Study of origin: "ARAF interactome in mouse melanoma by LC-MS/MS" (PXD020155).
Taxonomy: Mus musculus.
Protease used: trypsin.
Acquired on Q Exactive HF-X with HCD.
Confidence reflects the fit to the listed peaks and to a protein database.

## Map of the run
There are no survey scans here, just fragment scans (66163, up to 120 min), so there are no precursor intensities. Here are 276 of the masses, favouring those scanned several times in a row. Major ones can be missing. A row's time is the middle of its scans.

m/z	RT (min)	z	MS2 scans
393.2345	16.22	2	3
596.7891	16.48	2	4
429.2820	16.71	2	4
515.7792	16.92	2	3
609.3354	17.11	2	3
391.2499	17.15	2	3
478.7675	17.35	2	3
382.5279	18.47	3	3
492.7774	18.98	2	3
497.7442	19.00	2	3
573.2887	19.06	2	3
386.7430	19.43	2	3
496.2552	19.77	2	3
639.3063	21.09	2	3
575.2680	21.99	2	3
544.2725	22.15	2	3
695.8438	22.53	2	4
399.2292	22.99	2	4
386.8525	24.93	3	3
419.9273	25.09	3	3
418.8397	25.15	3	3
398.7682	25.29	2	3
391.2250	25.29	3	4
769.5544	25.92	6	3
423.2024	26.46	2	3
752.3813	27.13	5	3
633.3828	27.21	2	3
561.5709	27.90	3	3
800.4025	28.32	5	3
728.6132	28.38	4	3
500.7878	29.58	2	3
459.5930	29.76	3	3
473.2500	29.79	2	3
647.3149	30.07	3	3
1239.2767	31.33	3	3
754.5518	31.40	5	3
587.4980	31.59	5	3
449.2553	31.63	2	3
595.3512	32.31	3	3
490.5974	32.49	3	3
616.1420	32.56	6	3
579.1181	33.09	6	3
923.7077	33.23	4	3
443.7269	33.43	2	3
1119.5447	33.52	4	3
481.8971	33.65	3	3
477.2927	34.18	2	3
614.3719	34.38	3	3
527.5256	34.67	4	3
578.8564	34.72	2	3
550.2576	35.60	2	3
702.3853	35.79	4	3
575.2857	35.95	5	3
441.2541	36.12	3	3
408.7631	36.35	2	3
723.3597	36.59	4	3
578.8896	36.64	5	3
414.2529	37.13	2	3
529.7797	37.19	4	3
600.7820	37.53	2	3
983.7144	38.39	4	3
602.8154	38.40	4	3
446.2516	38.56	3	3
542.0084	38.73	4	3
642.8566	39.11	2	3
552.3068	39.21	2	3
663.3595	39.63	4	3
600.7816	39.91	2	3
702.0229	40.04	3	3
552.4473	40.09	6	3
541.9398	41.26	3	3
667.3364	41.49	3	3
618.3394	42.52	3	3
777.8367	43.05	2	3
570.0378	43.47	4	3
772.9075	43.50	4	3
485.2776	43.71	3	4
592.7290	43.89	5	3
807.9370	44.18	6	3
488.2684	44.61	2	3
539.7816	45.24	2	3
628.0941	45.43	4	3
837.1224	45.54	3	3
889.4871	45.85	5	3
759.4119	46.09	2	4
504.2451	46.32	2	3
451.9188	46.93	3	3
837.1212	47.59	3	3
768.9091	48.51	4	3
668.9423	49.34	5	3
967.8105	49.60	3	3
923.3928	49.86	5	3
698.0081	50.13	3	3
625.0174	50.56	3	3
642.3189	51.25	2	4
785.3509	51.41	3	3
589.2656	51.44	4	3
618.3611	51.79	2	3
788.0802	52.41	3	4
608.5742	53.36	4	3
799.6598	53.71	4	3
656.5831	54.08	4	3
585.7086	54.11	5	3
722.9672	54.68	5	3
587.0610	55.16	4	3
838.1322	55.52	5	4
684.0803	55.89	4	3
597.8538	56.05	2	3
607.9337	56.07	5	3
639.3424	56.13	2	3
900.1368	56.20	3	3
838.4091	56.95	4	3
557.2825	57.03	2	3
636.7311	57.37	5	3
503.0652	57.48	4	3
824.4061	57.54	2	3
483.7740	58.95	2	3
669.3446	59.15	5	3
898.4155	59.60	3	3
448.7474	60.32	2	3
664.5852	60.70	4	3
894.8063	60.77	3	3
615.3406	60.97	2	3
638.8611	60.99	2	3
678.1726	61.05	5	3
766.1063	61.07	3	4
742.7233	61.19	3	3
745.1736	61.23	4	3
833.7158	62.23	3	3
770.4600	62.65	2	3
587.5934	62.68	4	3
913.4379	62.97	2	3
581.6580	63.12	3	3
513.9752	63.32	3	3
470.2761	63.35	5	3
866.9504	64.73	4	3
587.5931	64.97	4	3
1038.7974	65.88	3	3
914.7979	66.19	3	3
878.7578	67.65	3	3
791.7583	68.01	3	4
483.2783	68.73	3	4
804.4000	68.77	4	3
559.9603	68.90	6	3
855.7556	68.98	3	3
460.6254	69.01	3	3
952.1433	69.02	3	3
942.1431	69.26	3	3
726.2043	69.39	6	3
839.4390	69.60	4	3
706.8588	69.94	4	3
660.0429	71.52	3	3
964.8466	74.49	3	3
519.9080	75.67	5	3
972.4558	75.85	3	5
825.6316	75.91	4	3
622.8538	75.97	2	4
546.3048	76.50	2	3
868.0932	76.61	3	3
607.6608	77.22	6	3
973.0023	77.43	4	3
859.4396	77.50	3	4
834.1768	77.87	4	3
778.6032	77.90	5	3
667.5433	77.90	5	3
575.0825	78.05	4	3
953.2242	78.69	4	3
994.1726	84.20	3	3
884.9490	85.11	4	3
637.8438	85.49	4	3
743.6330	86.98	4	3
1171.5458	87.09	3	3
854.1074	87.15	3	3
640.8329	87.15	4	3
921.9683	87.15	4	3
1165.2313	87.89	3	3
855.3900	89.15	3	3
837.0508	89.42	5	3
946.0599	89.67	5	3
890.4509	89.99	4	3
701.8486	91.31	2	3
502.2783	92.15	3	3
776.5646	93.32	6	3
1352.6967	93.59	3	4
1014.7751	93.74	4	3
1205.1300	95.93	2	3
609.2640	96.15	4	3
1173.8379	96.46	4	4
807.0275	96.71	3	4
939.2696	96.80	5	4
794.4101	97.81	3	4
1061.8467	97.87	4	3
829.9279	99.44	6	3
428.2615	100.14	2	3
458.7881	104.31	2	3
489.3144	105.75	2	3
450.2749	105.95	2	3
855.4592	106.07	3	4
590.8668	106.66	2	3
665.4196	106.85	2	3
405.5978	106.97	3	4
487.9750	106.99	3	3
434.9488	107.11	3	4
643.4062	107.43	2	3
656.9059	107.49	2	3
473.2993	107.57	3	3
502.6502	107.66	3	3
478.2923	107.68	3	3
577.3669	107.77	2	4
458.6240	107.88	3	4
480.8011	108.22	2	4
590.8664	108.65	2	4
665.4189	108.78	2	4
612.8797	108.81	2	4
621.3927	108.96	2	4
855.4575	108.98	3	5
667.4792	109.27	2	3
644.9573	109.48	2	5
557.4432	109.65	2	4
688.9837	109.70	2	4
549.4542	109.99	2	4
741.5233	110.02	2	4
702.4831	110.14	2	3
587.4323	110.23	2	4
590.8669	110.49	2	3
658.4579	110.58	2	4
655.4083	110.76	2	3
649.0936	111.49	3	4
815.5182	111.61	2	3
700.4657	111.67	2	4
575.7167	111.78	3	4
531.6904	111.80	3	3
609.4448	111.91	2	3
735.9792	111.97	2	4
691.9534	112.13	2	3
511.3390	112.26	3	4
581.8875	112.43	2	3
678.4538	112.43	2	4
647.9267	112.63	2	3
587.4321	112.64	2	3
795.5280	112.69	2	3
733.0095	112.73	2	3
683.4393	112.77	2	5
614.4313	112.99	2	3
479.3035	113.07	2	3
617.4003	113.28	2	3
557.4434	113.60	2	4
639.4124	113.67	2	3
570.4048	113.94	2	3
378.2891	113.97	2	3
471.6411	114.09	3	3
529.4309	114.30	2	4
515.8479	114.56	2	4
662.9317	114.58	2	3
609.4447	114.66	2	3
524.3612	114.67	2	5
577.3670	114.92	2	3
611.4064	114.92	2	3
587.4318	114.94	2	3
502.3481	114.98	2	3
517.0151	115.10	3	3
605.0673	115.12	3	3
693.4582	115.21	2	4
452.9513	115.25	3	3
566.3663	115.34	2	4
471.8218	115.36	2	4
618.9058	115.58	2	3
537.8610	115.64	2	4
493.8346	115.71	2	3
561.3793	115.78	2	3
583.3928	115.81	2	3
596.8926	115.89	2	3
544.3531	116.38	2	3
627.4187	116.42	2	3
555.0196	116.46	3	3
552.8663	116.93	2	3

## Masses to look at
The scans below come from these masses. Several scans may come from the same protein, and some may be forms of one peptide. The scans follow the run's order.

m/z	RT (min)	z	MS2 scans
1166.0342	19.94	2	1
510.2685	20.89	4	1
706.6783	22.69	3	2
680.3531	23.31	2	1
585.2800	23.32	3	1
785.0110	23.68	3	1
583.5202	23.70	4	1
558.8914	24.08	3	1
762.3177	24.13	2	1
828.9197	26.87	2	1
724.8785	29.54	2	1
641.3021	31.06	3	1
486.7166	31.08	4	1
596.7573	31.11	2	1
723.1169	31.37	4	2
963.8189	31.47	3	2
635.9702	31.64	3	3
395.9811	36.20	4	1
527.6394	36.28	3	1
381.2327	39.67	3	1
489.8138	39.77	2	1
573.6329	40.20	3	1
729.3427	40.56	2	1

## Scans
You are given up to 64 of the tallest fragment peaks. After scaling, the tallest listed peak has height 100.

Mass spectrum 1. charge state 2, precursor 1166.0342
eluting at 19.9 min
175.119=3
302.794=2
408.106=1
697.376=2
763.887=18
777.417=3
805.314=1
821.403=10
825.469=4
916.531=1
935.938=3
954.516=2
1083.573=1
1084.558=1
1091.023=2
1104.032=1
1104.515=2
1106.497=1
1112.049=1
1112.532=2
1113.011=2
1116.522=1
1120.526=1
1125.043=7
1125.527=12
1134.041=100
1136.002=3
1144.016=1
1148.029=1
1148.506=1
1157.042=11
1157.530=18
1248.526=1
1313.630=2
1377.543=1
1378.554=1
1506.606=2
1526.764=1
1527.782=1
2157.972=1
Peak labels:
175.119	y1
697.376	y6
763.887	y13(2+)
805.314	b7
821.403	y14(2+)
825.469	y7
935.938	y16(2+)
954.516	y8
1083.573	y9
1134.041	prec-CH4SO(2+)
1157.042	prec-H2O(2+)
1157.530	prec-NH3(2+)
1248.526	b11
1313.630	y11
1377.543	b12
1378.554	b12 isotope
1506.606	b13
1526.764	y13
Likeliest peptide: IAM[+15.9949]ENDDGRTEEEKHSAVQR
Confidence: high
Next best: nothing close
From: Ataxin-2-like protein (Atxn2l, Q7TQH0)

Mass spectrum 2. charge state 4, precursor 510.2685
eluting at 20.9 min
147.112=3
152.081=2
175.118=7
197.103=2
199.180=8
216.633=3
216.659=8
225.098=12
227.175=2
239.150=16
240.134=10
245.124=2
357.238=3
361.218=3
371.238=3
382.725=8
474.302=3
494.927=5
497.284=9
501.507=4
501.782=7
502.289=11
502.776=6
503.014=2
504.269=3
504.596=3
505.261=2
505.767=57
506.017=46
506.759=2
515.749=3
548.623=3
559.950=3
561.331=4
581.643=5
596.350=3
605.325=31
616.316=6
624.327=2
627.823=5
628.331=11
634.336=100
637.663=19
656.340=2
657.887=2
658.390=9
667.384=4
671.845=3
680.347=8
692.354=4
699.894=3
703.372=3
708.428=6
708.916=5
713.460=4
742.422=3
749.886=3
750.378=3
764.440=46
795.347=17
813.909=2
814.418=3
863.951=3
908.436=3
Peak labels:
175.118	y1
197.103	a2
225.098	b2
245.124	y2-NH3
361.218	y3
474.302	y4
505.767	prec-H2O(4+)
506.017	prec-NH3(4+)
548.623	y15(3+)
559.950	b16(3+)
561.331	y5
581.643	y16(3+)
605.325	y17(3+)
616.316	y12(2+)
634.336	y18(3+)
658.390	y6
671.845	y13-NH3(2+)
680.347	y13(2+)
749.886	y14-NH3(2+)
813.909	y15-NH3(2+)
814.418	y15-NH3(2+) isotope
Likeliest peptide: HSAVQRQGSGRESPSLVSR
Confidence: very high
Next best: nothing close
From: Ataxin-2-like protein (Atxn2l, Q7TQH0)

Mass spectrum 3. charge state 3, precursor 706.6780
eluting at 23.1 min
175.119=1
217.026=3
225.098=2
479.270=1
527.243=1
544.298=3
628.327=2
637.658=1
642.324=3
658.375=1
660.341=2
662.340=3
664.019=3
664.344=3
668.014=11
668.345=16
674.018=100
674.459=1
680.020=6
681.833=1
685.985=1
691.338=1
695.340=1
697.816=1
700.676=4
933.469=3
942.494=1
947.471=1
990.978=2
Peak labels:
175.119	y1
225.098	b2
544.298	y10(2+)
662.340	b6-NH3
674.018	prec-H3PO4(3+)
681.833	b13-H3PO4(2+)
700.676	prec-H2O(3+)
933.469	b9-H3PO4
947.471	y17(2+)
990.978	y18(2+)
Likeliest peptide: HSAVQRQGS[+79.9663]GRESPSLVSR
Confidence: low
Next best: HSAVQRQGSGRES[+79.9663]PSLVSR [very low]
Positional isomers that this scan does not fully resolve.
From: Ataxin-2-like protein (Atxn2l, Q7TQH0), if the peptide is right

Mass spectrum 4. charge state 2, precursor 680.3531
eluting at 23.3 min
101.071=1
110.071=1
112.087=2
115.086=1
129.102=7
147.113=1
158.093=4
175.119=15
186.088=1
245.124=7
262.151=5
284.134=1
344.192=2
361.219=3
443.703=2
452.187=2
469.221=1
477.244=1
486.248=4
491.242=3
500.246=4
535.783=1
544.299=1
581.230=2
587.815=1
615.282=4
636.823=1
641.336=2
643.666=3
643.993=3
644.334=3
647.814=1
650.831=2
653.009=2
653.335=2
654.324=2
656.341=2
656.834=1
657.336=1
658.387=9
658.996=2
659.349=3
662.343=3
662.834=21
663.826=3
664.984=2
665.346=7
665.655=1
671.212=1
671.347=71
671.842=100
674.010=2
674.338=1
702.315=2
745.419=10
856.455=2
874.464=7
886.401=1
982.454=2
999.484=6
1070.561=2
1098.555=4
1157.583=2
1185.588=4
Against scan 2, the neutral mass is about 678.35 Da lighter. Recurring here: scan 2's y1, y3 and y6.
Peak labels:
101.071	a1
112.087	imm R-NH3
158.093	a2
175.119	y1
186.088	b2
245.124	a3
262.151	y2
344.192	y3-NH3
361.219	y3
443.703	b9(2+)
491.242	b10-H2O(2+)
500.246	b10(2+)
535.783	y10-NH3(2+)
544.299	y10(2+)
587.815	y11(2+)
615.282	b6
658.387	y6
671.347	prec-H2O(2+)
671.842	prec-NH3(2+)
702.315	b7
745.419	y7
856.455	y8-H2O
874.464	y8
886.401	b9
982.454	b10-NH3
999.484	b10
1070.561	y10-NH3
1098.555	b11
1157.583	y11-NH3
1185.588	b12
Likeliest peptide: QGSGRESPSLVSR
Confidence: very high
Next best: nothing close
From: Ataxin-2-like protein (Atxn2l, Q7TQH0)

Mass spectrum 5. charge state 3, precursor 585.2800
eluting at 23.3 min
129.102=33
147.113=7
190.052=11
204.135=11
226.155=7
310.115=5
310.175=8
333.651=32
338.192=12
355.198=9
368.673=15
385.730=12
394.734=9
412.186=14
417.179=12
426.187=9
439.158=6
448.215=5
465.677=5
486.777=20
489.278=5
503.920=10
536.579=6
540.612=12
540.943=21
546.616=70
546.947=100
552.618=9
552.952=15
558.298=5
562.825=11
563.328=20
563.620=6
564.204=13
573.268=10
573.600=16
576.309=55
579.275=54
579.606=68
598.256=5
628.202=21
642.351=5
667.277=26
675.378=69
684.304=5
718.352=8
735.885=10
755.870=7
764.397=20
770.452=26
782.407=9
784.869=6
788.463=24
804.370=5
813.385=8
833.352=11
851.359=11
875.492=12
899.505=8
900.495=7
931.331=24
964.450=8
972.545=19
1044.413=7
Peak labels:
129.102	y1-H2O
147.113	y1
204.135	y2
338.192	y6(2+)
385.730	y7-H2O(2+)
394.734	y7(2+)
486.777	y9(2+)
489.278	y4
552.618	prec-H3PO4(3+)
552.952	prec-H3PO4(3+) isotope
558.298	y5-H2O
576.309	y5
579.275	prec-H2O(3+)
579.606	prec-NH3(3+)
598.256	b6-NH3
675.378	y6
684.304	b7-H3PO4
735.885	y14-H3PO4(2+)
764.397	y15-H3PO4(2+)
770.452	y7-H2O
784.869	y14(2+)
788.463	y7
813.385	y15(2+)
875.492	y8
972.545	y9
Likeliest peptide: QGSGRES[+79.9663]PSLVSREGK
Confidence: high
Next best: nothing close
From: Ataxin-2-like protein (Atxn2l, Q7TQH0)

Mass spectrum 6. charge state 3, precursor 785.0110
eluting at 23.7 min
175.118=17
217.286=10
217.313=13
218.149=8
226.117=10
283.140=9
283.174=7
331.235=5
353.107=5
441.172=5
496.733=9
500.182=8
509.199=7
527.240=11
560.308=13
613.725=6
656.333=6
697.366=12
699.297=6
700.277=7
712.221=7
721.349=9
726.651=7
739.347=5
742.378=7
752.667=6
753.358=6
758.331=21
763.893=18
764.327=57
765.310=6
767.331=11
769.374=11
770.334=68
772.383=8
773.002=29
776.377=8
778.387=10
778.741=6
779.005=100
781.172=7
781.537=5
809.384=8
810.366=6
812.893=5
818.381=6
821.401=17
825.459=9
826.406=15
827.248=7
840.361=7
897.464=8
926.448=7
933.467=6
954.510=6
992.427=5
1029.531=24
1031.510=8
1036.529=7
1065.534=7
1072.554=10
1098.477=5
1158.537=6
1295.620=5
Peak labels:
175.118	y1
560.308	y5
697.366	y6
712.221	b6
763.893	y13(2+)
779.005	prec-H2O(3+)
812.893	y14-NH3(2+)
821.401	y14(2+)
825.459	y7
827.248	b7
954.510	y8
1065.534	y9-H2O
1295.620	y11-H2O
Likeliest peptide: IAMENDDGRTEEEKHSAVQR + a calcium ion in place of two protons (+37.947 Da) (site open)
Confidence: low
Next best: nothing close
From: Ataxin-2-like protein (Atxn2l, Q7TQH0), if the peptide is right

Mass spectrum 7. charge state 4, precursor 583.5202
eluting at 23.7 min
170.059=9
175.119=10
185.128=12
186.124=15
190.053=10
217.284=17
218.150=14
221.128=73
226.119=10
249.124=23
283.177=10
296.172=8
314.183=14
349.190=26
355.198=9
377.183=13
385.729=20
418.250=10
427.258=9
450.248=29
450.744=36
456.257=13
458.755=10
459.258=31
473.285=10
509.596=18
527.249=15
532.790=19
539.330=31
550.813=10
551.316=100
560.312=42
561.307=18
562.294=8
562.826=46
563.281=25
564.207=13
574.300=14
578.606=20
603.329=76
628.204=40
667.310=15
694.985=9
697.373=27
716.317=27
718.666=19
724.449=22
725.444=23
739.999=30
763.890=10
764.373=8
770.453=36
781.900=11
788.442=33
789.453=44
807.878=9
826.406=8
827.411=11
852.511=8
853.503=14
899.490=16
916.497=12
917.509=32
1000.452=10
The same neutral mass as scan 1, in a different charge state, but 4 min later. The peaks in common include scan 1's y1, y6 and y13(2+).
Peak labels:
175.119	y1
185.128	b2
349.190	y6(2+)
456.257	y4-NH3
473.285	y4
509.596	y13(3+)
560.312	y5
667.310	y17(3+)
697.373	y6
716.317	y18(3+)
739.999	y19(3+)
763.890	y13(2+)
1000.452	y17(2+)
Likeliest peptide: IAM[+15.9949]ENDDGRTEEEKHSAVQR
Confidence: high
Next best: nothing close
From: Ataxin-2-like protein (Atxn2l, Q7TQH0)
Probable second peptide in the scan: TFQGKPIM[+15.9949]AR (2+), giving b2 249.124, b3 377.183, y5 603.329, y7 788.442, y8 916.497

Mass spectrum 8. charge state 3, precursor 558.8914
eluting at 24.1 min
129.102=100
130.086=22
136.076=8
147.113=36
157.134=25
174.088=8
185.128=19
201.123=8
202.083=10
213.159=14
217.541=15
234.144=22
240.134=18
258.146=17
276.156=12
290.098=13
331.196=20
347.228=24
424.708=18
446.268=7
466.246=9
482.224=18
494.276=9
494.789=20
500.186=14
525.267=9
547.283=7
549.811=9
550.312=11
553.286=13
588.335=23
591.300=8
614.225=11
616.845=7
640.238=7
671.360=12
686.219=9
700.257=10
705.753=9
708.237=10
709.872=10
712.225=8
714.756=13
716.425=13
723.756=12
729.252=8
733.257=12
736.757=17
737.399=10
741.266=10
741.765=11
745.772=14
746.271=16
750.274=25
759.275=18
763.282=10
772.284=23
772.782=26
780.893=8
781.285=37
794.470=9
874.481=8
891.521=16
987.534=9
Peak labels:
129.102	y1-H2O
130.086	y1-NH3
147.113	y1
157.134	a2
185.128	b2
258.146	y2-H2O
276.156	y2
424.708	y7(2+)
482.224	y8(2+)
700.257	b12(2+)
712.225	b6
736.757	y12-H2O(2+)
745.772	y12(2+)
746.271	y12(2+) isotope
772.284	y13-H2O(2+)
772.782	y13-NH3(2+)
781.285	y13(2+)
Likeliest peptide: IAMENDDGRTEEEK and a calcium ion in place of two protons (+37.947 Da), position not fixed by the fragments
Confidence: low
Next best: nothing close
From: Ataxin-2-like protein (Atxn2l, Q7TQH0), if the peptide is right

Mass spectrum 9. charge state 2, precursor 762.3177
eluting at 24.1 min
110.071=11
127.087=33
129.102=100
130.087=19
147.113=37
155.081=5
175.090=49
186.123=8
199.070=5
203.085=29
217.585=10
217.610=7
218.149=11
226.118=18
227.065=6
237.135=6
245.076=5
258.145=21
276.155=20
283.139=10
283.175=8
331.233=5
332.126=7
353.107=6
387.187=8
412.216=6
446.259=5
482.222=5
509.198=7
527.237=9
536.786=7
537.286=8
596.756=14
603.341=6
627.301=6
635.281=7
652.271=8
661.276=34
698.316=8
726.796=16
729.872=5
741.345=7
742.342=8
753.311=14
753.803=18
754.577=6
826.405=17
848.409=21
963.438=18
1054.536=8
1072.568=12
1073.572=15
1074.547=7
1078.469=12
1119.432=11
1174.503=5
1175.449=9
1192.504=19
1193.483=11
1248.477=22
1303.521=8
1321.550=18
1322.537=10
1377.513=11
Peak labels:
129.102	y1-H2O
130.087	y1-NH3
147.113	y1
175.090	a2
203.085	b2
258.145	y2-H2O
276.155	y2
332.126	b3
387.187	y3-H2O
482.222	y8(2+)
596.756	y10(2+)
635.281	y5
652.271	y11-H2O(2+)
661.276	y11(2+)
726.796	y12(2+)
753.311	prec-H2O(2+)
753.803	prec-NH3(2+)
848.409	y7
963.438	y8
1078.469	y9
1119.432	b10
1174.503	y10-H2O
1192.504	y10
1248.477	b11
1303.521	y11-H2O
1321.550	y11
1377.513	b12
Likeliest peptide: AMENDDGRTEEEK
Confidence: very high
Next best: nothing close
From: Ataxin-2-like protein (Atxn2l, Q7TQH0)

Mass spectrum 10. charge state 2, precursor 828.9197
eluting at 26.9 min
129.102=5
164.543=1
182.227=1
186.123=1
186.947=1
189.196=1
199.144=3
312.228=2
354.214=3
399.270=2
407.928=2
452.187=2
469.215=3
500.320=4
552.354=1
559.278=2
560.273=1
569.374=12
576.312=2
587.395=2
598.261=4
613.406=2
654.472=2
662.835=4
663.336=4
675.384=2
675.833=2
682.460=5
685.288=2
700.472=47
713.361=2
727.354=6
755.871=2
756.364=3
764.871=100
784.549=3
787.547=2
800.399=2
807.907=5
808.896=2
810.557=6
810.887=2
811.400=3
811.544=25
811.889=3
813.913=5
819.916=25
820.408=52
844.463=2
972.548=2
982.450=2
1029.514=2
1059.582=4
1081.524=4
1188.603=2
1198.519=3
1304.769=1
Compared with scan 5, this peptide measures about 96.99 Da lighter. The peaks in common include that scan's y5, y6 and y9.
Peak labels:
129.102	y1-H2O
186.123	y2-H2O
452.187	b5-NH3
469.215	b5
559.278	y5-NH3
576.312	y5
598.261	b6
662.835	b13(2+)
663.336	b13(2+) isotope
675.384	y6
685.288	b7
727.354	b14(2+)
755.871	b15(2+)
819.916	prec-H2O(2+)
820.408	prec-NH3(2+)
972.548	y9
982.450	b10
1059.582	y10
1081.524	b11
1188.603	y11
Likeliest peptide: [-17.0265]-QGSGRESPSLVSREGK
Confidence: very high
Next best: nothing close
From: Ataxin-2-like protein (Atxn2l, Q7TQH0)

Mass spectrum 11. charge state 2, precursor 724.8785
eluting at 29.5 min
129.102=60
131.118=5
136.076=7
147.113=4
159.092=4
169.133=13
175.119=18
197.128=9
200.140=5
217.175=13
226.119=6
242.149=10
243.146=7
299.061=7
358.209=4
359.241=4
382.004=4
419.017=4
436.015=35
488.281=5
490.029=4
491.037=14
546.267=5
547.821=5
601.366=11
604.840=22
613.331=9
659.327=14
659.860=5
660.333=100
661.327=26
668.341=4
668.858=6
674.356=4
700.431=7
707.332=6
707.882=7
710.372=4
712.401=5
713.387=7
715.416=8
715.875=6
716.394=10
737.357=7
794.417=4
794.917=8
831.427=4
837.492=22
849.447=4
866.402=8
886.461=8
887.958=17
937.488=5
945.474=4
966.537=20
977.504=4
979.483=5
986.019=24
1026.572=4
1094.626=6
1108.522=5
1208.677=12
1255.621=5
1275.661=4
Peak labels:
136.076	imm Y
175.119	y1
546.267	y4-NH3
659.327	y11-H2O(2+)
668.341	y11(2+)
712.401	b6
715.875	prec-H2O(2+)
737.357	y6
866.402	y7
886.461	b8
979.483	y8
1108.522	y9
Likeliest peptide: LAREIESSPQYR
Confidence: high
Next best: nothing close
From: Ataxin-2-like protein (Atxn2l, Q7TQH0)

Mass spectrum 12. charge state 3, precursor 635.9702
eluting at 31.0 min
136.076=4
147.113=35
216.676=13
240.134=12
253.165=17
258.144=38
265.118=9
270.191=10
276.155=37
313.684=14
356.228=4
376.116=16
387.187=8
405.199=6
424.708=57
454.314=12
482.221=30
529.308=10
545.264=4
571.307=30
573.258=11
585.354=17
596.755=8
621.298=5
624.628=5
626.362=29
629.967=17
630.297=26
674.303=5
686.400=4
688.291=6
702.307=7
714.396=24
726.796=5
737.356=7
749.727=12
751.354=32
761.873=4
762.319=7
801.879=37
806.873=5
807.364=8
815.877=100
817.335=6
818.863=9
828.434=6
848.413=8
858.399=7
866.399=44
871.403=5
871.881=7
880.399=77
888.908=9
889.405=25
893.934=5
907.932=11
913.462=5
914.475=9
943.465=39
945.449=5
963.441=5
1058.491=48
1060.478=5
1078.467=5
Against scan 9, the neutral mass is about 382.27 Da heavier. The peaks in common include that scan's y1, y2, y7, y8, y8(2+), y9, y10(2+) and y12(2+). Moved by the same mass: that scan's b2 to 585.354 (b5 here), b3 to 714.396 (b6 here).
Peak labels:
147.113	y1
253.165	b2-NH3
258.144	y2-H2O
270.191	b2
276.155	y2
387.187	y3-H2O
405.199	y3
424.708	y7(2+)
454.314	b4
482.221	y8(2+)
585.354	b5
596.755	y10(2+)
629.967	prec-H2O(3+)
630.297	prec-NH3(3+)
686.400	a6
714.396	b6
726.796	y12(2+)
751.354	b13(2+)
762.319	y13(2+)
806.873	b14-H2O(2+)
807.364	b14-NH3(2+)
815.877	b14(2+)
818.863	y14(2+)
828.434	b7
848.413	y7
871.403	b15-H2O(2+)
871.881	b15-NH3(2+)
880.399	b15(2+)
943.465	b8
963.441	y8
1058.491	b9
1078.467	y9
Likeliest peptide: LRIAMENDDGRTEEEK
Confidence: very high
Next best: nothing close
From: Ataxin-2-like protein (Atxn2l, Q7TQH0)

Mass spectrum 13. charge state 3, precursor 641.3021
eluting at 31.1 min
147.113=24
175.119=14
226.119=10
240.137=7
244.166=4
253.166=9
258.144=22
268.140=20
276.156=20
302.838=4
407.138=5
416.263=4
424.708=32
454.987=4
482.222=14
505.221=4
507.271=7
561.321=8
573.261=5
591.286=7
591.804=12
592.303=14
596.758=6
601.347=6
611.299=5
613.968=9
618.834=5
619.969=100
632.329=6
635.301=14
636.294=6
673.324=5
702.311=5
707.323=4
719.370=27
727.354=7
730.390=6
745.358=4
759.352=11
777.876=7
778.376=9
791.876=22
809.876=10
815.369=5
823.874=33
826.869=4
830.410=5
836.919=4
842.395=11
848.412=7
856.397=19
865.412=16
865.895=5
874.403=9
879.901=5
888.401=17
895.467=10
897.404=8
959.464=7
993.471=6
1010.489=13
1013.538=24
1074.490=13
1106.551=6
Compared with scan 12, this peptide measures about 16.00 Da heavier. The peaks in common include that scan's y1, y2, y7, y7(2+), y8(2+) and y10(2+). Shifted by that mass, divided by the ion's charge: scan 12's b5 to 601.347, b6 to 730.390, b8 to 959.464, b9 to 1074.490, b13(2+) to 759.352.
Peak labels:
147.113	y1
253.166	b2-NH3
258.144	y2-H2O
276.156	y2
424.708	y7(2+)
482.222	y8(2+)
596.758	y10(2+)
601.347	b5
619.969	prec-CH4SO(3+)
730.390	b6
759.352	b13(2+)
815.369	b14-NH3(2+)
823.874	b14(2+)
830.410	y7-H2O
848.412	y7
888.401	b15(2+)
895.467	b8-CH4SO
959.464	b8
1010.489	b9-CH4SO
1074.490	b9
Likeliest peptide: LRIAM[+15.9949]ENDDGRTEEEK
Confidence: very high
Next best: nothing close
From: Ataxin-2-like protein (Atxn2l, Q7TQH0)

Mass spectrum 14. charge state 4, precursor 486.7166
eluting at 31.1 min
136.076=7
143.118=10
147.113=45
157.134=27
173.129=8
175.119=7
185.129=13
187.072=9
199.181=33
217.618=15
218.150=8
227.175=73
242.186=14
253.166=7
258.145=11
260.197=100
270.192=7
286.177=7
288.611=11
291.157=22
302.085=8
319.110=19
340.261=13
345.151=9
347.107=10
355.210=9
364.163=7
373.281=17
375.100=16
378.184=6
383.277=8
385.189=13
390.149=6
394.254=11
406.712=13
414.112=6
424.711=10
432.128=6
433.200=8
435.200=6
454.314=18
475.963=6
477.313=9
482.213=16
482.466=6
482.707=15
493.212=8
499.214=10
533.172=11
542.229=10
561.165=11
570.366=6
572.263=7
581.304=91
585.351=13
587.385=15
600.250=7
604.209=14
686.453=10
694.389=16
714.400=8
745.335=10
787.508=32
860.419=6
Relative to scan 12, this peptide measures about 37.95 Da heavier. Shared peaks include scan 12's b2, b4, b5, b6, y1, y7(2+) and y8(2+).
Peak labels:
147.113	y1
253.166	b2-NH3
258.145	y2-H2O
270.192	b2
383.277	b3
424.711	y7(2+)
454.314	b4
482.213	y8(2+)
482.466	prec-NH3(4+)
585.351	b5
714.400	b6
Likeliest peptide: LRIAMENDDGRTEEEK and a calcium ion in place of two protons (+37.947 Da), position not fixed by the fragments
Confidence: high
Next best: nothing close
From: Ataxin-2-like protein (Atxn2l, Q7TQH0)

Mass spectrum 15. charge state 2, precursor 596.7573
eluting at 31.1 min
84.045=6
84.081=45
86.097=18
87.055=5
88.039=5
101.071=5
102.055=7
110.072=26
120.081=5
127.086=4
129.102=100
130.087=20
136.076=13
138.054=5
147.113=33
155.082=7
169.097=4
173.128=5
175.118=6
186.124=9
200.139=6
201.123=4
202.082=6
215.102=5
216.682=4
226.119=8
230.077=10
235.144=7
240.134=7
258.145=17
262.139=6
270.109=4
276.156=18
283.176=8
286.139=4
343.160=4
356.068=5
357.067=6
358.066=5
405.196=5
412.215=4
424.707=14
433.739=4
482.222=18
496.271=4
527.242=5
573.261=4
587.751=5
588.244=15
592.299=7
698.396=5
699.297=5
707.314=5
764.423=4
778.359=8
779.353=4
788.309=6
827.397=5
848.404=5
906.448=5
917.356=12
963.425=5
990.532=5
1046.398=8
Relative to scan 9, this peptide measures about 331.12 Da lighter. The peaks in common include scan 9's y1, y2, y7, y8 and y8(2+). Moved by the same mass: scan 9's b10 to 788.309 (b7 here), b11 to 917.356 (b8 here), b12 to 1046.398 (b9 here).
Peak labels:
84.045	imm E-H2O
84.081	imm K-NH3
87.055	a1
88.039	imm D
102.055	imm E
129.102	y1-H2O
130.087	y1-NH3
147.113	y1
202.082	a2
230.077	b2
258.145	y2-H2O
276.156	y2
405.196	y3
424.707	y7(2+)
482.222	y8(2+)
587.751	prec-H2O(2+)
588.244	prec-NH3(2+)
788.309	b7
848.404	y7
917.356	b8
963.425	y8
1046.398	b9
Likeliest peptide: NDDGRTEEEK
Confidence: very high
Next best: nothing close
From: Ataxin-2-like protein (Atxn2l, Q7TQH0)

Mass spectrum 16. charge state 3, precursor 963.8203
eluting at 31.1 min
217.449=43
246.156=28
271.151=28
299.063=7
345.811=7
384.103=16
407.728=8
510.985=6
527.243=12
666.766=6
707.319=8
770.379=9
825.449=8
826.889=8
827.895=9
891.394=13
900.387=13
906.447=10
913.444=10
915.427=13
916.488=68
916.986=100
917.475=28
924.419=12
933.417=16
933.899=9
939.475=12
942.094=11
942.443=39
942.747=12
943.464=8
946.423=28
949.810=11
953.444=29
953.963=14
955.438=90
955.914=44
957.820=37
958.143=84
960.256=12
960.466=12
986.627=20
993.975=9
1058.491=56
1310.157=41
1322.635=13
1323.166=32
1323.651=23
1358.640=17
Peak labels:
246.156	y2
271.151	b3
770.379	y8
825.449	b9
916.488	b18(2+)
916.986	b18(2+) isotope
957.820	prec-H2O(3+)
958.143	prec-NH3(3+)
1058.491	y11
1310.157	y26(2+)
1322.635	b27(2+)
Likeliest peptide: GGRPGLSSLPPRGPHHLDNSSPGPGSEAR
Confidence: low
Next best: nothing close
From: Ataxin-2-like protein (Atxn2l, Q7TQH0), if the peptide is right

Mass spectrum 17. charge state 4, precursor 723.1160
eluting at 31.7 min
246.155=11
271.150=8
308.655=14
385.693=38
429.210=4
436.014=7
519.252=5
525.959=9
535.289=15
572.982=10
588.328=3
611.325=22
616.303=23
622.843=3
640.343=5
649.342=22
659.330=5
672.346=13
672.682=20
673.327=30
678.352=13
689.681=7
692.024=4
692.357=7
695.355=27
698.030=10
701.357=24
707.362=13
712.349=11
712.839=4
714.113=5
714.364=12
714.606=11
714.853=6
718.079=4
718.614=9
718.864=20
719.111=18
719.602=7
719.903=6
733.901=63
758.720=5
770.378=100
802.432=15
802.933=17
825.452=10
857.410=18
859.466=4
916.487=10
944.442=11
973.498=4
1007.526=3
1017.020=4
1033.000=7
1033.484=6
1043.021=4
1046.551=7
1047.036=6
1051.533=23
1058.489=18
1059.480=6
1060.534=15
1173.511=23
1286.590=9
Peak labels:
246.155	y2
271.150	b3
308.655	y6(2+)
385.693	y8(2+)
429.210	y9(2+)
519.252	y5
535.289	b16(3+)
572.982	b17(3+)
588.328	b12(2+)
611.325	b18(3+)
616.303	y6
649.342	b19(3+)
673.327	y7
678.352	b20(3+)
707.362	b21(3+)
718.614	prec-H2O(4+)
718.864	prec-NH3(4+)
719.111	prec-NH3(4+) isotope
733.901	b15(2+)
758.720	b23(3+)
770.378	y8
802.432	b16(2+)
802.933	b16(2+) isotope
825.452	b9
857.410	y9
916.487	b18(2+)
944.442	y10
973.498	b19(2+)
1017.020	b20(2+)
1033.000	y20(2+)
1051.533	b21-H2O(2+)
1058.489	y11
1060.534	b21(2+)
1173.511	y12
1286.590	y13
Likeliest peptide: GGRPGLSSLPPRGPHHLDNSSPGPGSEAR
Confidence: very high
Next best: nothing close
From: Ataxin-2-like protein (Atxn2l, Q7TQH0)

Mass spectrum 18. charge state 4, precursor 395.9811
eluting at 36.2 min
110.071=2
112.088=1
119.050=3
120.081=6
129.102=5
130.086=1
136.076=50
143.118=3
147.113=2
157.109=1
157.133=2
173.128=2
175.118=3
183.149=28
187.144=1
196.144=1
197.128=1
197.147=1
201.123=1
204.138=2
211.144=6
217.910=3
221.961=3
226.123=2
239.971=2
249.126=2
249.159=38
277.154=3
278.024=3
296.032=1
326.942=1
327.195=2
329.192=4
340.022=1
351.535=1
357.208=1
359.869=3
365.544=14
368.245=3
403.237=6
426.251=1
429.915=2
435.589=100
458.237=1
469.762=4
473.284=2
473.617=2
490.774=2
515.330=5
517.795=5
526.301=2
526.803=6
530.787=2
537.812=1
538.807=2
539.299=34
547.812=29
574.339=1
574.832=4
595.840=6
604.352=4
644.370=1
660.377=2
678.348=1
Peak labels:
112.088	imm R-NH3
136.076	imm Y
157.109	y1-H2O
175.118	y1
183.149	internal IP-CO
211.144	internal IP
249.159	a2
277.154	b2
326.942	y11(4+)
327.195	y11(4+) isotope
329.192	y3
357.208	y6(2+)
365.544	y9(3+)
403.237	y10(3+)
435.589	y11(3+)
458.237	y4
473.284	y12(3+)
473.617	y12(3+) isotope
490.774	y8-NH3(2+)
538.807	y9-H2O(2+)
539.299	y9-NH3(2+)
547.812	y9(2+)
595.840	y10-NH3(2+)
604.352	y10(2+)
644.370	y11-NH3(2+)
Likeliest peptide: YIPLPQRVREGPR
Confidence: very high
Next best: nothing close
From: Ataxin-2-like protein (Atxn2l, Q7TQH0)

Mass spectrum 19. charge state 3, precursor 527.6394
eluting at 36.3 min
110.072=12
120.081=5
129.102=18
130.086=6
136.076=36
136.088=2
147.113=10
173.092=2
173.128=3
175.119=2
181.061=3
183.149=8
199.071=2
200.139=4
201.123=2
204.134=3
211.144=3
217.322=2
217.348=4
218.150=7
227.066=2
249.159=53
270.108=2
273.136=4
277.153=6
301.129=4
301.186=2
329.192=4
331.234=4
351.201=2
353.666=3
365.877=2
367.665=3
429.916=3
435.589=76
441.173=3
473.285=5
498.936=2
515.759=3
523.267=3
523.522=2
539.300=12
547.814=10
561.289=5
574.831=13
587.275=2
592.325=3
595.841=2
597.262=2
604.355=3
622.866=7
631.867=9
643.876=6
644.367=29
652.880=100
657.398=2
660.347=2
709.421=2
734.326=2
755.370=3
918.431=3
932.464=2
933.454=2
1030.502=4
The same neutral mass as scan 18, at another charge and at about the same time. The peaks in common include scan 18's b2, y1, y3, y9(2+), y10(2+), y11(3+) and y12(3+).
Peak labels:
136.076	imm Y
175.119	y1
183.149	internal IP-CO
211.144	internal IP
249.159	a2
277.153	b2
329.192	y3
435.589	y11(3+)
473.285	y12(3+)
539.300	y9-NH3(2+)
547.814	y9(2+)
595.841	y10-NH3(2+)
604.355	y10(2+)
643.876	y11-H2O(2+)
644.367	y11-NH3(2+)
652.880	y11(2+)
709.421	y12(2+)
Likeliest peptide: YIPLPQRVREGPR
Confidence: very high
Next best: nothing close
From: Ataxin-2-like protein (Atxn2l, Q7TQH0)

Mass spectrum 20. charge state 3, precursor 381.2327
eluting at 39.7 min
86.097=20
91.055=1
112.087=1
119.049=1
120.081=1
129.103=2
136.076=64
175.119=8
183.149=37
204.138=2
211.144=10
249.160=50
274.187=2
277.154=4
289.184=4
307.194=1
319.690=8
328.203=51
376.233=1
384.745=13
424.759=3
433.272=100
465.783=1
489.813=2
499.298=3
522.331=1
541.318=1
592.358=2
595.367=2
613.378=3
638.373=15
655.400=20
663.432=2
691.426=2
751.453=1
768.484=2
Relative to scan 18, this peptide measures about 439.22 Da lighter. Shared peaks include that scan's b2 and y1. Moved by the same mass, divided by the ion's charge: scan 18's y9(2+) to 328.203 (y5(2+) here), y10(2+) to 384.745 (y6(2+) here), y11(3+) to 289.184 (y7(3+) here).
Peak labels:
86.097	imm L/I
112.087	imm R-NH3
136.076	imm Y
175.119	y1
183.149	internal IP-CO
211.144	internal IP
249.160	a2
274.187	y2
277.154	b2
289.184	y7(3+)
319.690	y5-NH3(2+)
328.203	y5(2+)
376.233	y6-NH3(2+)
384.745	y6(2+)
424.759	y7-NH3(2+)
433.272	y7(2+)
489.813	y8(2+)
541.318	y4-NH3
592.358	internal PLPQR
638.373	y5-NH3
655.400	y5
691.426	internal PLPQRV
751.453	y6-NH3
768.484	y6
Likeliest peptide: YIPLPQRVR
Confidence: very high
Next best: nothing close
From: Ataxin-2-like protein (Atxn2l, Q7TQH0)

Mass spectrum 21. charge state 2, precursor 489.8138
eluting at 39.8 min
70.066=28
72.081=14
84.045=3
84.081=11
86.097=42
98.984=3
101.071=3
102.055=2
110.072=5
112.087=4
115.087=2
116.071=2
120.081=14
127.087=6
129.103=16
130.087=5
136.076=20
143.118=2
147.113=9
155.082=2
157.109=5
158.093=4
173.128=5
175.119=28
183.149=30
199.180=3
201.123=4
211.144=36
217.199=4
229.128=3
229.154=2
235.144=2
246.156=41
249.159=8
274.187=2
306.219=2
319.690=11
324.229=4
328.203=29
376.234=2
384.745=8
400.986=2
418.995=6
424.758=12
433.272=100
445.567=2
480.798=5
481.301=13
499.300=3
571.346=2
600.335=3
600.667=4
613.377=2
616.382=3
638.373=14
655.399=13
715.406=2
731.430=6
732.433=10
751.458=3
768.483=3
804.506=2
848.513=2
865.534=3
Against scan 20, this peptide measures about 163.06 Da lighter. Shared peaks include scan 20's y1, y2, y5, y5(2+), y6, y6(2+) and y7(2+).
Peak labels:
70.066	imm P
72.081	imm V
84.045	imm Q-NH3
86.097	imm L/I
101.071	imm Q
112.087	imm R-NH3
157.109	y1-H2O
158.093	y1-NH3
175.119	y1
183.149	a2
211.144	b2
274.187	y2
306.219	b3-H2O
319.690	y5-NH3(2+)
324.229	b3
328.203	y5(2+)
376.234	y6-NH3(2+)
384.745	y6(2+)
424.758	y7-NH3(2+)
433.272	y7(2+)
481.301	prec-NH3(2+)
638.373	y5-NH3
655.399	y5
751.458	y6-NH3
768.483	y6
804.506	b7
848.513	y7-NH3
865.534	y7
Likeliest peptide: IPLPQRVR
Confidence: very high
Next best: nothing close
From: Ataxin-2-like protein (Atxn2l, Q7TQH0)

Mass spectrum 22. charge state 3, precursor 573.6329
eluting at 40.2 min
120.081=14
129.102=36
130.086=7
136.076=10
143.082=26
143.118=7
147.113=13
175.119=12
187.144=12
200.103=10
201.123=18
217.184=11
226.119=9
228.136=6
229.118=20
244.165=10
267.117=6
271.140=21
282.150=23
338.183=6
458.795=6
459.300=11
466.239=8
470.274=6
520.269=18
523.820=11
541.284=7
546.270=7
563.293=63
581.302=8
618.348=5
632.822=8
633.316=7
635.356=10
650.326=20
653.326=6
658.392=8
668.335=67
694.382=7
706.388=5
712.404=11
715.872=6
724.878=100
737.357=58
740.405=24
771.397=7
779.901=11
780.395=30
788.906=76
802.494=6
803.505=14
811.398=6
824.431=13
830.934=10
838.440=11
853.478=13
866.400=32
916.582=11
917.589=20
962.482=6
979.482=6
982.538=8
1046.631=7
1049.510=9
Relative to scan 11, this peptide measures about 270.13 Da heavier. The peaks in common include that scan's y1, y6, y7, y8 and y11(2+). Moved by the same mass: scan 11's b6 to 982.538 (b9 here).
Peak labels:
136.076	imm Y
143.082	b2
175.119	y1
200.103	internal AQ
226.119	internal PQ
271.140	b3
282.150	y4(2+)
338.183	y2
466.239	y3
470.274	internal LARE
546.270	y4-NH3
563.293	y4
632.822	y10(2+)
650.326	y5
668.335	y11(2+)
715.872	y12-H2O(2+)
724.878	y12(2+)
737.357	y6
740.405	b7
779.901	y13-H2O(2+)
780.395	y13-NH3(2+)
788.906	y13(2+)
824.431	y14(2+)
866.400	y7
979.482	y8
982.538	b9
Likeliest peptide: AAQLAREIESSPQYR
Confidence: very high
Next best: nothing close
From: Ataxin-2-like protein (Atxn2l, Q7TQH0)

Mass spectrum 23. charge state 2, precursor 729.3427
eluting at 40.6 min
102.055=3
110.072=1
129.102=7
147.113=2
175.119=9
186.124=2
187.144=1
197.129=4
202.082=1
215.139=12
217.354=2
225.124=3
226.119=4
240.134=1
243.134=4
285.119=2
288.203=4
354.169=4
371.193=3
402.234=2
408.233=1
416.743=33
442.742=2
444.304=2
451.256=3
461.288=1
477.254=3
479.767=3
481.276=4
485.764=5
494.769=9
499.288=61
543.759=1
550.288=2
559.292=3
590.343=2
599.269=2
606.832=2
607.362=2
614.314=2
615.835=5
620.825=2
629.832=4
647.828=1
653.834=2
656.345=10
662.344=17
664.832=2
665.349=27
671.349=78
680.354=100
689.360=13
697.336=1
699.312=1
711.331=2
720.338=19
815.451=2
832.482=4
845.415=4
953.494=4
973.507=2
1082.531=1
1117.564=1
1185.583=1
Peak labels:
102.055	a1
175.119	y1
215.139	a2
225.124	b2-H2O
226.119	internal PQ
243.134	b2
288.203	y2
354.169	b3-H2O
408.233	y6-NH3(2+)
416.743	y6(2+)
444.304	y3
451.256	y7-H3PO4(2+)
494.769	y8-H3PO4(2+)
543.759	y8(2+)
559.292	y9-H3PO4(2+)
590.343	y4-NH3
599.269	y9-H2O(2+)
607.362	y4
615.835	y10-H3PO4(2+)
680.354	prec-H3PO4(2+)
720.338	prec-H2O(2+)
815.451	y6-NH3
832.482	y6
1185.583	b10-H3PO4
Likeliest peptide: EIESS[+79.9663]PQYRLR
Confidence: very high
Next best: nothing close
From: Ataxin-2-like protein (Atxn2l, Q7TQH0)

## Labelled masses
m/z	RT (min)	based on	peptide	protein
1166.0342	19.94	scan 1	IAM[+15.9949]ENDDGRTEEEKHSAVQR	Atxn2l
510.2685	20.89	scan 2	HSAVQRQGSGRESPSLVSR	Atxn2l
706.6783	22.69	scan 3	HSAVQRQGS[+79.9663]GRESPSLVSR (uncertain)	Atxn2l, if the peptide is right
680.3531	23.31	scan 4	QGSGRESPSLVSR	Atxn2l
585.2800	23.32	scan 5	QGSGRES[+79.9663]PSLVSREGK	Atxn2l
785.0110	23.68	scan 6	IAMENDDGRTEEEKHSAVQR with a calcium ion in place of two protons (+37.947 Da) (unlocalised) (only a guess)	Atxn2l, if the peptide is right
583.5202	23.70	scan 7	IAM[+15.9949]ENDDGRTEEEKHSAVQR	Atxn2l
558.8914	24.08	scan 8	IAMENDDGRTEEEK, carrying a calcium ion in place of two protons (+37.947 Da) at an undetermined site (only a guess)	Atxn2l, if the peptide is right
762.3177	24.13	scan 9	AMENDDGRTEEEK	Atxn2l
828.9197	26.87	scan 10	[-17.0265]-QGSGRESPSLVSREGK	Atxn2l
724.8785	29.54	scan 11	LAREIESSPQYR	Atxn2l
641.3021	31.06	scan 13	LRIAM[+15.9949]ENDDGRTEEEK	Atxn2l
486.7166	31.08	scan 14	LRIAMENDDGRTEEEK plus a calcium ion in place of two protons (+37.947 Da), site not determined	Atxn2l
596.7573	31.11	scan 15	NDDGRTEEEK	Atxn2l
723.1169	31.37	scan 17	GGRPGLSSLPPRGPHHLDNSSPGPGSEAR	Atxn2l
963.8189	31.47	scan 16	GGRPGLSSLPPRGPHHLDNSSPGPGSEAR (uncertain)	Atxn2l, if the peptide is right
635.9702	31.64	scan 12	LRIAMENDDGRTEEEK	Atxn2l
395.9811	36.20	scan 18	YIPLPQRVREGPR	Atxn2l
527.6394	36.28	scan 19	YIPLPQRVREGPR	Atxn2l
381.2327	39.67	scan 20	YIPLPQRVR	Atxn2l
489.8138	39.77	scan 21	IPLPQRVR	Atxn2l
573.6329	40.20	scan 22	AAQLAREIESSPQYR	Atxn2l
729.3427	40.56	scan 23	EIESS[+79.9663]PQYRLR	Atxn2l

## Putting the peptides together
- Scans 1, 2, 4, 5, 7, 9, 10, 11, 12, 13, 14, 15, 17, 18, 19, 20, 21, 22 and 23: 14 peptides of Ataxin-2-like protein (Atxn2l, Q7TQH0). These scans cover residues 294-359 and 369-397 of its 1049 residues. Scans 3, 6, 8 and 16 may belong here too.